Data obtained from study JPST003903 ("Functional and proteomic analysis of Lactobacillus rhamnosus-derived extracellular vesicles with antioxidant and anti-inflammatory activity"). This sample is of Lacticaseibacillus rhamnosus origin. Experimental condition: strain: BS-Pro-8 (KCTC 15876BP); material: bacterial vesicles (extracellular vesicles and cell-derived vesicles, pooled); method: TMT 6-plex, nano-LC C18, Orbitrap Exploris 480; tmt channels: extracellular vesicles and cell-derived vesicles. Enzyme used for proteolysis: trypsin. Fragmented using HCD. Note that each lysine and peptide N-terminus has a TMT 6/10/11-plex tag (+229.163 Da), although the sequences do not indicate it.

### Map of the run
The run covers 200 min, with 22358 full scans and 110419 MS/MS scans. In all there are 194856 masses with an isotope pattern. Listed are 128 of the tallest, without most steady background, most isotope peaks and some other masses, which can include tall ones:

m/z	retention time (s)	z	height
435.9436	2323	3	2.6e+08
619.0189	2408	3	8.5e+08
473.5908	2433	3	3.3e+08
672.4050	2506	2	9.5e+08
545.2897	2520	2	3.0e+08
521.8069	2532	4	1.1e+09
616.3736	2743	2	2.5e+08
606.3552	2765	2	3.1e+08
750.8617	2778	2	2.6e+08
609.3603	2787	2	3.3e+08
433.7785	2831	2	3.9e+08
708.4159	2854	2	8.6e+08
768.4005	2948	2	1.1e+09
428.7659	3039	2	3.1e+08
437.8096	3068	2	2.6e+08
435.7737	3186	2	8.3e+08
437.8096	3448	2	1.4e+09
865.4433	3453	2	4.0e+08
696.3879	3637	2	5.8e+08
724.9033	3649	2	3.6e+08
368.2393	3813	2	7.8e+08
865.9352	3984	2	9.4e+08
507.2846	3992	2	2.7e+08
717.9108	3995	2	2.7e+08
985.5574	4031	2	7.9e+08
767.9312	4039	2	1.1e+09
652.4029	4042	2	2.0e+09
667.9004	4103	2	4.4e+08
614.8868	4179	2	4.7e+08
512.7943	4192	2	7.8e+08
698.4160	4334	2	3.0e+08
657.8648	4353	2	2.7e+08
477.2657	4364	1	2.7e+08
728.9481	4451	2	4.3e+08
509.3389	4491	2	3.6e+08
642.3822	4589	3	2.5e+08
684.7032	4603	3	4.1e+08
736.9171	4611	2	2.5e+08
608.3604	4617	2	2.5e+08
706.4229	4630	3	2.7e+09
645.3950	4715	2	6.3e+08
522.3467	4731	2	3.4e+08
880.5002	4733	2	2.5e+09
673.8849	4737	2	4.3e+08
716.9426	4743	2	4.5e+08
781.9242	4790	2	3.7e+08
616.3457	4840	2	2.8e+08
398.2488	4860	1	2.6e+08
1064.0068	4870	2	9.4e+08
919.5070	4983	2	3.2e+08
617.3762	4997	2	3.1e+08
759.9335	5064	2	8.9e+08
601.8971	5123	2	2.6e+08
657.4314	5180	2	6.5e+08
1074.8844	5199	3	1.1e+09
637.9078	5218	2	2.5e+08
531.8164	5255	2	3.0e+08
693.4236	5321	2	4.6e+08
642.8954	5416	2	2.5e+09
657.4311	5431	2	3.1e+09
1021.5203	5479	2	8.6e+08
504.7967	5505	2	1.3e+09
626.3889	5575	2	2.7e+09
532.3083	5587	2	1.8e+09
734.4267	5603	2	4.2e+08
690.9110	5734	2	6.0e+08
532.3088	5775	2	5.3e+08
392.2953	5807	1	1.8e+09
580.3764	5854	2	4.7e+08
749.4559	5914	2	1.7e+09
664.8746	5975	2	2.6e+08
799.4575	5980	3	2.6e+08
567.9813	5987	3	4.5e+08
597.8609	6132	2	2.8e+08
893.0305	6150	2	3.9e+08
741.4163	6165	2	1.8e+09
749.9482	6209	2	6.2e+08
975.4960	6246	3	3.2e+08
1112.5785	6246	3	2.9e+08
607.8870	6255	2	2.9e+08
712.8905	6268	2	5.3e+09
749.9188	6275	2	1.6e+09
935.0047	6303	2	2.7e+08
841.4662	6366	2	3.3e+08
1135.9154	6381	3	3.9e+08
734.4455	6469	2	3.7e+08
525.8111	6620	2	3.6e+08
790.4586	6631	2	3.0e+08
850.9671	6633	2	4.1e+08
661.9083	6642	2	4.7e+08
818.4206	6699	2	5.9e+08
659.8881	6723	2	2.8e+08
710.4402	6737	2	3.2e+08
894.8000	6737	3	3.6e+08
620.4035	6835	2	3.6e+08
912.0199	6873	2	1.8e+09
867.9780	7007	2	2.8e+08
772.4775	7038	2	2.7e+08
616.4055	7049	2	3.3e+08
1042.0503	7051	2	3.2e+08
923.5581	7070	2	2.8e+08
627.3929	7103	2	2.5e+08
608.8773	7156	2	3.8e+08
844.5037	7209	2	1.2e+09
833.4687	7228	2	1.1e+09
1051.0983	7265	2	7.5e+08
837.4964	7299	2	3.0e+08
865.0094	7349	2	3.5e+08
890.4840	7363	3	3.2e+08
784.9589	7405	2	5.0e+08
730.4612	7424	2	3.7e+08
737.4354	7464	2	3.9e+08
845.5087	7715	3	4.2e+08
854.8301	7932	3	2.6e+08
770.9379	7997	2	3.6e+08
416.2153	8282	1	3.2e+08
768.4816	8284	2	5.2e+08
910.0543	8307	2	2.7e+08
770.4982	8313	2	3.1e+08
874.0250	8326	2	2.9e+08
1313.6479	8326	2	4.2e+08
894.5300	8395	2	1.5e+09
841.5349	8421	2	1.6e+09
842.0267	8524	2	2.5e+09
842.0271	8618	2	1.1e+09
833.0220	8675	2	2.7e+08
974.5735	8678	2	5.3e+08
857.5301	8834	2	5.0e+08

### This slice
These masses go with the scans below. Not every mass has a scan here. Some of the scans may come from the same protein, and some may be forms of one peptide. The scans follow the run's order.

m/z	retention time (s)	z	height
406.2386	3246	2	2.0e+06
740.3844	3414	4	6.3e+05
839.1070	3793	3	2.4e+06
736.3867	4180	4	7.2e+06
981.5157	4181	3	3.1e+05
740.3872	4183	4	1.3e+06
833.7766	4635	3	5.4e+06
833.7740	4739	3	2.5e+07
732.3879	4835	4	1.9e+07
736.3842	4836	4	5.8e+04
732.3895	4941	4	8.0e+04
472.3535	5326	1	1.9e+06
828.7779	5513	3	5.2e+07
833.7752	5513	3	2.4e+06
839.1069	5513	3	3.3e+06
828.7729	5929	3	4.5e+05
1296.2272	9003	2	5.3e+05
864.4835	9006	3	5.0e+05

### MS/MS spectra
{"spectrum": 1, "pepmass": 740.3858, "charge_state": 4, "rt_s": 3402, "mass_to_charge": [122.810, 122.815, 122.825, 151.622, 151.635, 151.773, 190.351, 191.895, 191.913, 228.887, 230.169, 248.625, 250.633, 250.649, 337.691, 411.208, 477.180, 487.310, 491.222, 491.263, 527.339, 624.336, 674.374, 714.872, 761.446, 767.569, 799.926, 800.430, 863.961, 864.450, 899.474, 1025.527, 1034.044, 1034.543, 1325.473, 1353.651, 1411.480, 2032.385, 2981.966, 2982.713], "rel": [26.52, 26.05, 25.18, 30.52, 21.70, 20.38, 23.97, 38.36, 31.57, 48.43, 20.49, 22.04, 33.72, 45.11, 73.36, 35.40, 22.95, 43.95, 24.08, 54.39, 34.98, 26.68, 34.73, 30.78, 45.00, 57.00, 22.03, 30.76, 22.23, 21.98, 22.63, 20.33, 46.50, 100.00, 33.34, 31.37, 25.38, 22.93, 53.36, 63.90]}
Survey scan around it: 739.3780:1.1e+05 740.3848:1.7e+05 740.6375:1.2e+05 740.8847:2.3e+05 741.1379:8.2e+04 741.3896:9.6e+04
Identified fragments:
230.169 whole tag
527.339 b3
674.374 b4
714.872 y11 2+
799.926 y13 2+
800.430 y13 2+ M+1
863.961 y14 2+
899.474 y15 2+
1025.527 y18-NH3 2+
1034.044 y18 2+
1034.543 y18 2+ M+1
Peptide: TPVM[+15.9949]M[+15.9949]APTAAQGLAHSQGEKDTAR, high, 90%
From: L-lactate oxidase (E6L36_03015, A0AB74IAN4)

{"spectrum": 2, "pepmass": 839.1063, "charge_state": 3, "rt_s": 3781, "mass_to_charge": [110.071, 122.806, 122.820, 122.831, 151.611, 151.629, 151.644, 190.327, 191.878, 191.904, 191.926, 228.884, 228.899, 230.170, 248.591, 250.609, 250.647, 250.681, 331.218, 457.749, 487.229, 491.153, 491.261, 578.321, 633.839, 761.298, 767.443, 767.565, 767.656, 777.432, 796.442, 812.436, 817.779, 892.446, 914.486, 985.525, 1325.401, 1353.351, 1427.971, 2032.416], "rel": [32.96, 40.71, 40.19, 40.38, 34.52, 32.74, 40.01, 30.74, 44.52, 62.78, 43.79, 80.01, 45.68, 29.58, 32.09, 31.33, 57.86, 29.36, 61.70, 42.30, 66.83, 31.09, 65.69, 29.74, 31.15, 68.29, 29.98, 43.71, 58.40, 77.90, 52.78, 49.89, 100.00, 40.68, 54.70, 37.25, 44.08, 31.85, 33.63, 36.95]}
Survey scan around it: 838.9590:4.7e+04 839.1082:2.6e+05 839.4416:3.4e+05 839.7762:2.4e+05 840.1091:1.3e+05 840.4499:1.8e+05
Identified fragments:
110.071 imm H
230.170 whole tag
331.218 b1
457.749 y6 2+
578.321 y9 2+
633.839 y10-NH3 2+
777.432 y5
812.436 y14 2+
817.779 precursor-CH4SO 3+
892.446 b6
914.486 y6
985.525 y7
Peptide: TPVM[+15.9949]M[+15.9949]APTAAQGLAHSQGEK, high, 90%
From: L-lactate oxidase (E6L36_03015, A0AB74IAN4)

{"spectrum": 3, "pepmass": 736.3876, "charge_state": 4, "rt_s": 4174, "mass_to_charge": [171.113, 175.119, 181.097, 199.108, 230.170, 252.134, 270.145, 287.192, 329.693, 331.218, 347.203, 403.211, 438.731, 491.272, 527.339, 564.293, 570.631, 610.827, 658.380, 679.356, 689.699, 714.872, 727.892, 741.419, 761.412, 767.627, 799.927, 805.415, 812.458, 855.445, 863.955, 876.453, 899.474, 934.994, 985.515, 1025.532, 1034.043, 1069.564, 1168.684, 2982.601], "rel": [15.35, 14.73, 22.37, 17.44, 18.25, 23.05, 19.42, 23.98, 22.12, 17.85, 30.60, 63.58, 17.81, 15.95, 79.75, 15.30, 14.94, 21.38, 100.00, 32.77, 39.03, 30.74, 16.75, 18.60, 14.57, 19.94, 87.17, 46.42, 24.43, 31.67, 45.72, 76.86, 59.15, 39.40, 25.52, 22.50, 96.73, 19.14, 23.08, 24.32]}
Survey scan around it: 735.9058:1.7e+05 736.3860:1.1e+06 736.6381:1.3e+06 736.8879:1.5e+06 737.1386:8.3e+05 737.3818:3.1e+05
Relative to scan 1, this peptide measures about 15.99 Da lighter. Recurring here: scan 1's b3, y11 2+, y13 2+, y14 2+, y15 2+ and y18 2+. Moved by the same mass: scan 1's b4 to 658.380.
Identified fragments:
171.113 int. GL
175.119 y1
181.097 int. PT-H2O
199.108 int. PT
230.170 whole tag
252.134 int. APT-H2O
270.145 int. APT
331.218 b1
347.203 y3
527.339 b3
610.827 y9 2+
658.380 b4
679.356 y10 2+
689.699 y18 3+
714.872 y11 2+
741.419 b5-CH4SO
799.927 y13 2+
805.415 b5
812.458 b6-CH4SO
855.445 y14-NH3 2+
863.955 y14 2+
876.453 b6
899.474 y15 2+
934.994 y16 2+
985.515 y17 2+
1025.532 y18-NH3 2+
1034.043 y18 2+
1069.564 y19 2+
Peptide: TPVMM[+15.9949]APTAAQGLAHSQGEKDTAR, very high, 99%
From: L-lactate oxidase (E6L36_03015, A0AB74IAN4)

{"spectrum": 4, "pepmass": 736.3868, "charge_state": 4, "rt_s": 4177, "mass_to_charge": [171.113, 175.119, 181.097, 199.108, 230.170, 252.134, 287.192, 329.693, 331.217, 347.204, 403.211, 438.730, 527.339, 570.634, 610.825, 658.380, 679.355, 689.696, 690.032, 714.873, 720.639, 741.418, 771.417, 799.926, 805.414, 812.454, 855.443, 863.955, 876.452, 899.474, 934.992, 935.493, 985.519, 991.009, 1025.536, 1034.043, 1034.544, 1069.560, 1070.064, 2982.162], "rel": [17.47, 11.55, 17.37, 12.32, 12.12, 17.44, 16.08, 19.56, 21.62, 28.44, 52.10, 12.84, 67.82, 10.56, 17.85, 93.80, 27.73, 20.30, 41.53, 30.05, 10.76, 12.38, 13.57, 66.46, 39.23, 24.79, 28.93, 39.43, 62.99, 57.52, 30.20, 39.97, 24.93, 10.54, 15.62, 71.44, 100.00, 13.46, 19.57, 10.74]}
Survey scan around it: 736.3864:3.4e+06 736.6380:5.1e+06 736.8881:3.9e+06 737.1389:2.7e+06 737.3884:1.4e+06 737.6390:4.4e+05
Same precursor as scan 3 and at about the same time. Shared peaks include scan 3's y13 2+, y14 2+, y15 2+, y16 2+, y17 2+, y18 2+, y18 3+ and y19 2+.
Identified fragments:
171.113 int. GL
175.119 y1
181.097 int. PT-H2O
199.108 int. PT
230.170 whole tag
331.217 b1
347.204 y3
527.339 b3
610.825 y9 2+
658.380 b4
679.355 y10 2+
689.696 y18 3+
690.032 y18 3+ M+1
714.873 y11 2+
741.418 b5-CH4SO
771.417 y12 2+
799.926 y13 2+
805.414 b5
812.454 b6-CH4SO
855.443 y14-NH3 2+
863.955 y14 2+
876.452 b6
899.474 y15 2+
934.992 y16 2+
935.493 y16 2+ M+1
985.519 y17 2+
1025.536 y18-NH3 2+
1034.043 y18 2+
1034.544 y18 2+ M+1
1069.560 y19 2+
1070.064 y19 2+ M+1
Peptide: TPVMM[+15.9949]APTAAQGLAHSQGEKDTAR, very high, 99%
From: L-lactate oxidase (E6L36_03015, A0AB74IAN4)

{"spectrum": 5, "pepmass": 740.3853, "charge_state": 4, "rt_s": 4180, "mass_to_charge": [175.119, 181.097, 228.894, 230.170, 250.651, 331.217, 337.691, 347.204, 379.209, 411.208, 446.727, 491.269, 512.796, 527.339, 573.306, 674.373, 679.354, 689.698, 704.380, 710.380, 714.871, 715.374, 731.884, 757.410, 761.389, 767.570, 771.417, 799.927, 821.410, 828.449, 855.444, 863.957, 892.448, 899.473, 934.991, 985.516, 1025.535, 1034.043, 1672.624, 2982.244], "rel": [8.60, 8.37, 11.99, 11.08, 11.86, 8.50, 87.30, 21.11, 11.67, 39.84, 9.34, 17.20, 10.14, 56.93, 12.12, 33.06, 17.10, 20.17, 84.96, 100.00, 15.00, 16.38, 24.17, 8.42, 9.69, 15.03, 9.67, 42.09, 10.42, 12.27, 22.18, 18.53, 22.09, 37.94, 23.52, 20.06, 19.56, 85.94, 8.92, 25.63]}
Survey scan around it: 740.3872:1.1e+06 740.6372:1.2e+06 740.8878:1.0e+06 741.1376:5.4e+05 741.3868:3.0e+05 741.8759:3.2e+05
Same precursor as scan 1, but 13 min later. The peaks in common include that scan's b3, b4, y11 2+, y13 2+, y14 2+, y15 2+ and y18 2+.
Identified fragments:
175.119 y1
230.170 whole tag
331.217 b1
347.204 y3
379.209 int. GLAH
527.339 b3
674.373 b4
679.354 y10 2+
689.698 y18 3+
714.871 y11 2+
715.374 y11 2+ M+1
757.410 b5-CH4SO
771.417 y12 2+
799.927 y13 2+
821.410 b5
828.449 b6-CH4SO
855.444 y14-NH3 2+
863.957 y14 2+
892.448 b6
899.473 y15 2+
934.991 y16 2+
985.516 y17 2+
1025.535 y18-NH3 2+
1034.043 y18 2+
Peptide: TPVM[+15.9949]M[+15.9949]APTAAQGLAHSQGEKDTAR, very high, 99%
From: L-lactate oxidase (E6L36_03015, A0AB74IAN4)

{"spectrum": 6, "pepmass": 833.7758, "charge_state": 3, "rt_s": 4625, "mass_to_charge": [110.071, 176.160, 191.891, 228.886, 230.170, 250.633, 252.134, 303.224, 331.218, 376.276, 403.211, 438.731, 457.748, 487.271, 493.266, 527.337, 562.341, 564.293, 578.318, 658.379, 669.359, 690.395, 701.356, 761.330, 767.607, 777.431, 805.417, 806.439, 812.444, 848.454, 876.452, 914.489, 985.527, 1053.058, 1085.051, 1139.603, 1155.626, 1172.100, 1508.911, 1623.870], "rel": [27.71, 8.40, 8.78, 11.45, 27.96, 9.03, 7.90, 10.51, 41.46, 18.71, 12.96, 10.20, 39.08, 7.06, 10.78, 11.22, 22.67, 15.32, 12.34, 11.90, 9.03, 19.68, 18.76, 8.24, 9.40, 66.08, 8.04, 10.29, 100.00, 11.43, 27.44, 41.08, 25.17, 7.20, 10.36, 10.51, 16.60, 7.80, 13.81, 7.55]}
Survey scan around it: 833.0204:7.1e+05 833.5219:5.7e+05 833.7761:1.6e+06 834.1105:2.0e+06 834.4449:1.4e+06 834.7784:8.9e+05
Relative to scan 2, the neutral mass is about 15.99 Da lighter. Recurring here: that scan's b1, y5, y6, y6 2+, y7, y9 2+ and y14 2+. Moved by the same mass: scan 2's b6 to 876.452.
Identified fragments:
110.071 imm H
230.170 whole tag
303.224 a1
331.218 b1
376.276 y1
457.748 y6 2+
493.266 y7 2+
527.337 b3
562.341 y3
578.318 y9 2+
658.379 b4
669.359 y11-NH3 2+
690.395 y4
777.431 y5
805.417 b5
812.444 y14 2+
848.454 a6
876.452 b6
914.489 y6
985.527 y7
1053.058 y19-CH4SO 2+
1085.051 y19 2+
1155.626 y9
1623.870 y14
Peptide: TPVMM[+15.9949]APTAAQGLAHSQGEK, very high, 98%
From: L-lactate oxidase (E6L36_03015, A0AB74IAN4)

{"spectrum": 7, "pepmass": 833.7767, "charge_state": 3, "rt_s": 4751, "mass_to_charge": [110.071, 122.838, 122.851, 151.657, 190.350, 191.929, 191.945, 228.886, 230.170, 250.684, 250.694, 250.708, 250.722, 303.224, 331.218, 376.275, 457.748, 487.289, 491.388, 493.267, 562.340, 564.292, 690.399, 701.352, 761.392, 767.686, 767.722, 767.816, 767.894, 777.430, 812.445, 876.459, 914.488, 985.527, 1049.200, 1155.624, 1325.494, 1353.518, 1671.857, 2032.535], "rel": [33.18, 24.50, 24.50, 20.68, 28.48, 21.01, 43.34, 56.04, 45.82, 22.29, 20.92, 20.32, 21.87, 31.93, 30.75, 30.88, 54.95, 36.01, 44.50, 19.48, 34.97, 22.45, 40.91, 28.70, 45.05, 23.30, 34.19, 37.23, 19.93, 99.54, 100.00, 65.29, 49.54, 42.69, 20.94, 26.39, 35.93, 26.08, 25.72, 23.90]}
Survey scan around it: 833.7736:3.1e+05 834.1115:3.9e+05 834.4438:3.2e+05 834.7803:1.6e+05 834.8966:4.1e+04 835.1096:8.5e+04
Same precursor as scan 6, but 2 min later. A modification may sit on another residue here, which would move the fragments between the two sites. Recurring here: that scan's y3, y4, y5, y6, y6 2+, y7, y7 2+ and y9.
Identified fragments:
110.071 imm H
230.170 whole tag
303.224 a1
331.218 b1
376.275 y1
457.748 y6 2+
493.267 y7 2+
562.340 y3
690.399 y4
777.430 y5
812.445 precursor-CH4SO 3+
876.459 b6
914.488 y6
985.527 y7
1155.624 y9
Peptide: TPVM[+15.9949]MAPTAAQGLAHSQGEK, low, 55%; else TPVMM[+15.9949]APTAAQGLAHSQGEK, very low, 35%
Localization is not certain.
From: L-lactate oxidase (E6L36_03015, A0AB74IAN4)

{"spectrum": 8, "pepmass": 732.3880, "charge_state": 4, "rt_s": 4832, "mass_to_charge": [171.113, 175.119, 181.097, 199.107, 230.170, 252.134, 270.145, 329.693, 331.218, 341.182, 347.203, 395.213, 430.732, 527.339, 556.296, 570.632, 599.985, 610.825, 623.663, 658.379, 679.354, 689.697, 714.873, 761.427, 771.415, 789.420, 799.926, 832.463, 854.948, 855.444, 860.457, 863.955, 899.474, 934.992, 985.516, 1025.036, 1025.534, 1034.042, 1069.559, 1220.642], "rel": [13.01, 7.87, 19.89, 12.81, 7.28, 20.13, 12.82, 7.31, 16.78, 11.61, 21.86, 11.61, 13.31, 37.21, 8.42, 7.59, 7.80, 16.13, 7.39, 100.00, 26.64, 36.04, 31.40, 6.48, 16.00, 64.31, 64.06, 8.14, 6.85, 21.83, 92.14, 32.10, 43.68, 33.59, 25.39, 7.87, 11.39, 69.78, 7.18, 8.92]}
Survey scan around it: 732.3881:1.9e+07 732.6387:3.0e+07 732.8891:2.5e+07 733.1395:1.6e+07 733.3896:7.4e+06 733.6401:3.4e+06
Relative to scan 4, this peptide measures about 16.00 Da lighter. Recurring here: scan 4's y13 2+, y14 2+, y15 2+, y16 2+, y17 2+, y18 2+, y18 3+ and y19 2+. Shifted by that mass: scan 4's b5 to 789.420, b6 to 860.457.
Identified fragments:
171.113 int. GL
175.119 y1
181.097 int. PT-H2O
199.107 int. PT
230.170 whole tag
252.134 int. APT-H2O
270.145 int. APT
331.218 b1
341.182 int. APTA
347.203 y3
527.339 b3
599.985 y15 3+
610.825 y9 2+
623.663 y16 3+
658.379 b4
679.354 y10 2+
689.697 y18 3+
714.873 y11 2+
761.427 a5
771.415 y12 2+
789.420 b5
799.926 y13 2+
832.463 a6
854.948 y14-H2O 2+
855.444 y14-NH3 2+
860.457 b6
863.955 y14 2+
899.474 y15 2+
934.992 y16 2+
985.516 y17 2+
1025.036 y18-H2O 2+
1025.534 y18-NH3 2+
1034.042 y18 2+
1069.559 y19 2+
1220.642 y9
Peptide: TPVMMAPTAAQGLAHSQGEKDTAR, very high, 99%
From: L-lactate oxidase (E6L36_03015, A0AB74IAN4)

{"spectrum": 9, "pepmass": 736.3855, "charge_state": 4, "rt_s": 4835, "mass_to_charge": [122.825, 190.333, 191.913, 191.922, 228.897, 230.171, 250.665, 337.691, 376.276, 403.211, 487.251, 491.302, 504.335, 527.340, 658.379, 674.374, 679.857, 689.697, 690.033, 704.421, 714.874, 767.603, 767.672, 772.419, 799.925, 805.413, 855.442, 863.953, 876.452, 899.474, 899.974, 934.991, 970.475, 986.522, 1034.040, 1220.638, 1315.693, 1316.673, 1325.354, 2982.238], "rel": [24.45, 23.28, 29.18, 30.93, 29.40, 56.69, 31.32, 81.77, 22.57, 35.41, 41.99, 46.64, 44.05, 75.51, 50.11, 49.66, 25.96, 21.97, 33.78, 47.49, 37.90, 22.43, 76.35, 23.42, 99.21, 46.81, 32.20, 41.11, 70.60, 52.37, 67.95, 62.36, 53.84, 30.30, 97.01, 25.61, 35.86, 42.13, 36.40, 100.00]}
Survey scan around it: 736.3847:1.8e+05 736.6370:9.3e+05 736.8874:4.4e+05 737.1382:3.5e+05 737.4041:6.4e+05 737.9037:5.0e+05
Same precursor as scan 4, but 11 min later. A modification may sit on another residue here, which would move the fragments between the two sites. Shared peaks include scan 4's b6, y11 2+, y13 2+, y14 2+, y15 2+, y16 2+, y18 2+ and y18 3+.
Identified fragments:
230.171 whole tag
527.340 b3
674.374 b4
689.697 y18 3+
690.033 y18 3+ M+1
714.874 y11 2+
799.925 y13 2+
805.413 b5
855.442 y14-NH3 2+
863.953 y14 2+
876.452 b6
899.474 y15 2+
899.974 y15 2+ M+1
934.991 y16 2+
1034.040 y18 2+
1220.638 y9
Peptide: TPVM[+15.9949]MAPTAAQGLAHSQGEKDTAR, moderate, 80%; else TPVMM[+15.9949]APTAAQGLAHSQGEKDTAR, very low, 10%
Localization is not certain.
From: L-lactate oxidase (E6L36_03015, A0AB74IAN4)

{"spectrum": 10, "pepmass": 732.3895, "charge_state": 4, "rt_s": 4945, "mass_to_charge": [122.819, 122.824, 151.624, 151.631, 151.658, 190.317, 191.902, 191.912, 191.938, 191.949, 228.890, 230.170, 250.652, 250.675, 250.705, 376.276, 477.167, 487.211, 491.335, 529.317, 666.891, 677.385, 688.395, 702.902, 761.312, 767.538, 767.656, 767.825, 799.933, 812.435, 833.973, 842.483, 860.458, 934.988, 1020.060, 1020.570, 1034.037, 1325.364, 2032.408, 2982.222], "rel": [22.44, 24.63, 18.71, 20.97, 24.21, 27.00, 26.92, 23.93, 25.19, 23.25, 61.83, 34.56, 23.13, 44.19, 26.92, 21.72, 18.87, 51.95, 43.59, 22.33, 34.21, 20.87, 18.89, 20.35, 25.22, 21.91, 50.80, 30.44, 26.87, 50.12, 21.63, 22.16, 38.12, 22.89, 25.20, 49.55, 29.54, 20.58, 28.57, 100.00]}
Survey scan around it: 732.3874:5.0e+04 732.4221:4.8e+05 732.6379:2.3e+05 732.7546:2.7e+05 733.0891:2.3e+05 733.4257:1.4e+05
Same precursor as scan 8, but 2 min later. The peaks in common include that scan's b6, y13 2+, y16 2+ and y18 2+.
Identified fragments:
230.170 whole tag
799.933 y13 2+
860.458 b6
934.988 y16 2+
1034.037 y18 2+
Peptide: TPVMMAPTAAQGLAHSQGEKDTAR, low, 60%
From: L-lactate oxidase (E6L36_03015, A0AB74IAN4), if the peptide is right

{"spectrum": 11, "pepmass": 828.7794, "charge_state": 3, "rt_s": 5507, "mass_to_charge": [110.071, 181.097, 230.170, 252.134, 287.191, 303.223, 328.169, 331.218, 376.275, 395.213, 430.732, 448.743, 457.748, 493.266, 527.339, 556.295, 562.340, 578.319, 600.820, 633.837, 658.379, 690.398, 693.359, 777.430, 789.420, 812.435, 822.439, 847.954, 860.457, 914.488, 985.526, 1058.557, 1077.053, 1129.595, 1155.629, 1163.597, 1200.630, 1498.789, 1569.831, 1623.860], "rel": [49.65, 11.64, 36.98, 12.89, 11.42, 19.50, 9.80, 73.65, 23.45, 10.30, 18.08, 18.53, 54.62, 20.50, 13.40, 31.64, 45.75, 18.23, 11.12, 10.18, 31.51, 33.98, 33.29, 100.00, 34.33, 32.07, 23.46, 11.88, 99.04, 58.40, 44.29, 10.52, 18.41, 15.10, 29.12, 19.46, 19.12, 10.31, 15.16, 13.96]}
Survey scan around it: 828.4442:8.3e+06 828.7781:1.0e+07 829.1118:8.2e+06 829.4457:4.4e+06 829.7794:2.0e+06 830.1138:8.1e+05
Identified fragments:
110.071 imm H
230.170 whole tag
303.223 a1
328.169 int. PVM
331.218 b1
376.275 y1
448.743 y6-H2O 2+
457.748 y6 2+
493.266 y7 2+
527.339 b3
562.340 y3
578.319 y9 2+
633.837 y10-NH3 2+
658.379 b4
690.398 y4
777.430 y5
789.420 b5
812.435 y14 2+
822.439 precursor-H2O 3+
847.954 y15 2+
860.457 b6
914.488 y6
985.526 y7
1058.557 b8
1077.053 y19 2+
1129.595 b9
1155.629 y9
1200.630 b10
1498.789 b13
1569.831 b14
1623.860 y14
Peptide: TPVMMAPTAAQGLAHSQGEK as its M+1 isotope, very high, 99%
From: L-lactate oxidase (E6L36_03015, A0AB74IAN4)

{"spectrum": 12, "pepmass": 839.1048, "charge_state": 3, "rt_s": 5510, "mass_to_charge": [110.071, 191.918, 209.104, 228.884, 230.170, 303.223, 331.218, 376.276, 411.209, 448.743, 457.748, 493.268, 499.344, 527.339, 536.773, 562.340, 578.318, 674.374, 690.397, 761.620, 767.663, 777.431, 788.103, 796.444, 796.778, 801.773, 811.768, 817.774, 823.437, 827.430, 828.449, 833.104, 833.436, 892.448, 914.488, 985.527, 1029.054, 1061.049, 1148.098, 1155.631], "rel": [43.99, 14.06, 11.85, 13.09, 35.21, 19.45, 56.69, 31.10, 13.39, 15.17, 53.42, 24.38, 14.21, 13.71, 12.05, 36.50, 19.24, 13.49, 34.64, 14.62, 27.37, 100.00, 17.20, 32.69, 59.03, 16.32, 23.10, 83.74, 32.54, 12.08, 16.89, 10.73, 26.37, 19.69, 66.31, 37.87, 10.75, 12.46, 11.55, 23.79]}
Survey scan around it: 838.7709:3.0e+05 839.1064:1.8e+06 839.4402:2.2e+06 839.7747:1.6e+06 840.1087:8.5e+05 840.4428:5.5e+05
Same precursor as scan 2, but 29 min later. The peaks in common include scan 2's b1, b6, y5, y6, y6 2+, y7 and y9 2+.
Identified fragments:
110.071 imm H
209.104 int. AH
230.170 whole tag
303.223 a1
331.218 b1
376.276 y1
448.743 y6-H2O 2+
457.748 y6 2+
493.268 y7 2+
499.344 a3
527.339 b3
562.340 y3
578.318 y9 2+
674.374 b4
690.397 y4
777.431 y5
817.774 precursor-CH4SO 3+
828.449 b6-CH4SO
833.104 precursor-H2O 3+
833.436 precursor-NH3 3+
892.448 b6
914.488 y6
985.527 y7
1155.631 y9
Peptide: TPVM[+15.9949]M[+15.9949]APTAAQGLAHSQGEK, very high, 99%
From: L-lactate oxidase (E6L36_03015, A0AB74IAN4)

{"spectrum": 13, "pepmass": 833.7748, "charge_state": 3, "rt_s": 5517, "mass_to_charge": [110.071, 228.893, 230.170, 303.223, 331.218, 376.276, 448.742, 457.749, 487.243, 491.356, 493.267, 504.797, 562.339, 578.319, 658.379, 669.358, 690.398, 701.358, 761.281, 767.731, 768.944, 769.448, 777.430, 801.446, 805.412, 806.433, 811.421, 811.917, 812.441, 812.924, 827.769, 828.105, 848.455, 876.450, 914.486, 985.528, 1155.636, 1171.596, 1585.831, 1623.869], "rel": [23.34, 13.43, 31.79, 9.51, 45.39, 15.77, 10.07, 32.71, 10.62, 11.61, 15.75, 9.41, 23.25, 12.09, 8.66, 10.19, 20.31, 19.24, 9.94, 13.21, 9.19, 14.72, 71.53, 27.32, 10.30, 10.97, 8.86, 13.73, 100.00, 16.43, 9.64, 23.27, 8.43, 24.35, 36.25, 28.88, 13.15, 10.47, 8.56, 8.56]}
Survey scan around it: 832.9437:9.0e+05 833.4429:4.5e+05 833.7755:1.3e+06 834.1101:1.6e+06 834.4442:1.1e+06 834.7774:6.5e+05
The same precursor as scan 6, but 15 min later. Recurring here: scan 6's y6, y6 2+, y7, y7 2+, y9, y9 2+, y14 and y14 2+.
Identified fragments:
110.071 imm H
230.170 whole tag
303.223 a1
331.218 b1
376.276 y1
448.742 y6-H2O 2+
457.749 y6 2+
493.267 y7 2+
562.339 y3
578.319 y9 2+
658.379 b4
669.358 y11-NH3 2+
690.398 y4
777.430 y5
805.412 b5
812.441 y14 2+
827.769 precursor-H2O 3+
828.105 precursor-NH3 3+
848.455 a6
876.450 b6
914.486 y6
985.528 y7
1155.636 y9
1585.831 b14
1623.869 y14
Peptide: TPVMM[+15.9949]APTAAQGLAHSQGEK, high, 95%
From: L-lactate oxidase (E6L36_03015, A0AB74IAN4)

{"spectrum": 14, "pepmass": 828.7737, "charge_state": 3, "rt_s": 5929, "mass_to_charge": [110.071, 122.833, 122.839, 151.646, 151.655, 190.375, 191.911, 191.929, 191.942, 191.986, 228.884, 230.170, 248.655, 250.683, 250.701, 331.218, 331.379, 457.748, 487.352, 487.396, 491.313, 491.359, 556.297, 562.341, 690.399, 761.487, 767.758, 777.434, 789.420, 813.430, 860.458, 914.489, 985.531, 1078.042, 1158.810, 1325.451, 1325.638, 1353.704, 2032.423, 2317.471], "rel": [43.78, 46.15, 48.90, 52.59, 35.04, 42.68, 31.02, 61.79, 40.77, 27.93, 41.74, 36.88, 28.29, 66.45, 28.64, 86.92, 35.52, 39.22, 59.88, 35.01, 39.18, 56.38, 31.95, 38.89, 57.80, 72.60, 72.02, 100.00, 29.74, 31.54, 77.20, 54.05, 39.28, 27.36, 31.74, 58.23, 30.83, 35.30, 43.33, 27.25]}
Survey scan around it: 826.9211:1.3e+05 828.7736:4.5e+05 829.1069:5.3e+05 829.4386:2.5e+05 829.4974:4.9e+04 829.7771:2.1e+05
Against scan 13, this peptide measures about 15.00 Da lighter. Recurring here: that scan's b1, y3, y4, y5, y6, y6 2+ and y7.
Identified fragments:
110.071 imm H
230.170 whole tag
331.218 b1
457.748 y6 2+
562.341 y3
690.399 y4
777.434 y5
789.420 b5
860.458 b6
914.489 y6
985.531 y7
Peptide: TPVMMAPTAAQ[+0.9840]GLAHSQGEK, low, 50%; else TPVMMAPTAAQGLAHSQGEK as its M+1 isotope, low, 40%
Deamidation and a 13C precursor both add about 1 Da.
From: L-lactate oxidase (E6L36_03015, A0AB74IAN4)

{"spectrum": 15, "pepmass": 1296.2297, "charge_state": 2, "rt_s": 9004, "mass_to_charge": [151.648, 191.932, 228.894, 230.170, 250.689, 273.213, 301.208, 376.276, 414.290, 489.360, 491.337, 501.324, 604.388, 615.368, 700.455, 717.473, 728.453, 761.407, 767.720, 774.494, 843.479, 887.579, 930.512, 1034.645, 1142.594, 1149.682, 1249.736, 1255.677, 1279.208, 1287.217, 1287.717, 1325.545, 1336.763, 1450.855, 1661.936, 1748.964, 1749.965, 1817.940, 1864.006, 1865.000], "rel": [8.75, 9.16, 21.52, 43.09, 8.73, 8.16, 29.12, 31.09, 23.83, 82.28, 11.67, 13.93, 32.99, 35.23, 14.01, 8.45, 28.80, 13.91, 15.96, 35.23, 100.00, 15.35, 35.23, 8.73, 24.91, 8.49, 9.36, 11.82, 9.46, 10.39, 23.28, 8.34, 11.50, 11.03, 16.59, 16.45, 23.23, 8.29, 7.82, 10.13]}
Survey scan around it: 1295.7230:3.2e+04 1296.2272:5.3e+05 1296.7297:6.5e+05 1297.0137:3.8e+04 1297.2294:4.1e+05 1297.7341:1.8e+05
Identified fragments:
230.170 whole tag
273.213 a1
301.208 b1
376.276 y1
414.290 b2
489.360 y2
501.324 b3
604.388 y3
615.368 b4
700.455 a5
717.473 y4
728.453 b5
774.494 y5
843.479 b6
887.579 y6
930.512 b7
1034.645 y7
1142.594 b9
1249.736 y9
1255.677 b10
1287.217 precursor-H2O 2+
1287.717 precursor-NH3 2+
1336.763 y10
1661.936 y13
1748.964 y14
1749.965 y14 M+1
1817.940 b15
1864.006 y15
1865.000 y15 M+1
Peptide: ALSNIDSPDLSTNFLGIDLK, very high, 99%
From: L-lactate oxidase (E6L36_03015, A0AB74IAN4)

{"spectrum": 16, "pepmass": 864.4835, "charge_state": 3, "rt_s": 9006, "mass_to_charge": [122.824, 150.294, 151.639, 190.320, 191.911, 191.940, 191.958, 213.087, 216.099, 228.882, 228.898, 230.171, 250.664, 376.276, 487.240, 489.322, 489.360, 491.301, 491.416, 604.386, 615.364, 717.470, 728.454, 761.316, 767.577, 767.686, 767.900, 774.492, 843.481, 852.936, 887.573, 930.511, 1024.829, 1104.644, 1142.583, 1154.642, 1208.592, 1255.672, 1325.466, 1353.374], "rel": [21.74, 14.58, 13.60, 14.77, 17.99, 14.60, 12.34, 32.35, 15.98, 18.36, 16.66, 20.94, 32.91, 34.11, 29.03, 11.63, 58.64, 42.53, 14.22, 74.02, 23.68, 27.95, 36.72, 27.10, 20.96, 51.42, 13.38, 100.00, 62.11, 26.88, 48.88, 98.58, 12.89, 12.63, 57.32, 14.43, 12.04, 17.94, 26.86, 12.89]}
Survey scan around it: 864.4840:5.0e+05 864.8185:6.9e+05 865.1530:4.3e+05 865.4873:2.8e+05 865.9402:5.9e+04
Same neutral mass as scan 15, in a different charge state and at about the same time. Shared peaks include scan 15's b9, b10, y1, y2, y3, y4, y5 and y6.
Identified fragments:
213.087 int. PD
216.099 int. TN
230.171 whole tag
376.276 y1
489.360 y2
604.386 y3
615.364 b4
717.470 y4
728.454 b5
774.492 y5
843.481 b6
887.573 y6
930.511 b7
1142.583 b9
1255.672 b10
Peptide: ALSNIDSPDLSTNFLGIDLK, very high, 99%
From: L-lactate oxidase (E6L36_03015, A0AB74IAN4)

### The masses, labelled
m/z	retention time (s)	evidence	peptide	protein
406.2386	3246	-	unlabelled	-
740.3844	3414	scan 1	TPVM[+15.9949]M[+15.9949]APTAAQGLAHSQGEKDTAR	L-lactate oxidase (A0AB74IAN4)
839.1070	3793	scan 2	TPVM[+15.9949]M[+15.9949]APTAAQGLAHSQGEK	L-lactate oxidase (A0AB74IAN4)
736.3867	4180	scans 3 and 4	TPVMM[+15.9949]APTAAQGLAHSQGEKDTAR	L-lactate oxidase (A0AB74IAN4)
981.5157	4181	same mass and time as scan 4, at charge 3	TPVMM[+15.9949]APTAAQGLAHSQGEKDTAR	L-lactate oxidase (A0AB74IAN4)
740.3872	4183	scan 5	TPVM[+15.9949]M[+15.9949]APTAAQGLAHSQGEKDTAR	L-lactate oxidase (A0AB74IAN4)
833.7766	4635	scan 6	TPVMM[+15.9949]APTAAQGLAHSQGEK	L-lactate oxidase (A0AB74IAN4)
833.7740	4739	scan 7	TPVM[+15.9949]MAPTAAQGLAHSQGEK (site uncertain)	L-lactate oxidase (A0AB74IAN4)
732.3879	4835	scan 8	TPVMMAPTAAQGLAHSQGEKDTAR	L-lactate oxidase (A0AB74IAN4)
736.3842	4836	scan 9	TPVM[+15.9949]MAPTAAQGLAHSQGEKDTAR (site uncertain)	L-lactate oxidase (A0AB74IAN4)
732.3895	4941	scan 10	TPVMMAPTAAQGLAHSQGEKDTAR (uncertain)	L-lactate oxidase (A0AB74IAN4), if the peptide is right
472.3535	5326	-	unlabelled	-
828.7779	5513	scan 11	TPVMMAPTAAQGLAHSQGEK as its M+1 isotope	L-lactate oxidase (A0AB74IAN4)
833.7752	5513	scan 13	TPVMM[+15.9949]APTAAQGLAHSQGEK	L-lactate oxidase (A0AB74IAN4)
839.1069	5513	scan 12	TPVM[+15.9949]M[+15.9949]APTAAQGLAHSQGEK	L-lactate oxidase (A0AB74IAN4)
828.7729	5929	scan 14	TPVMMAPTAAQ[+0.9840]GLAHSQGEK (uncertain)	L-lactate oxidase (A0AB74IAN4)
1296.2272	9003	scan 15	ALSNIDSPDLSTNFLGIDLK	L-lactate oxidase (A0AB74IAN4)
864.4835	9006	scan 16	ALSNIDSPDLSTNFLGIDLK	L-lactate oxidase (A0AB74IAN4)

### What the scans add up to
- Scans 1, 2, 3, 4, 5, 6, 7, 8, 9, 11, 12, 13, 14, 15 and 16: 3 peptides of L-lactate oxidase (E6L36_03015, A0AB74IAN4). These scans cover residues 66-109 of its 371 residues. Scan 10 may belong here too.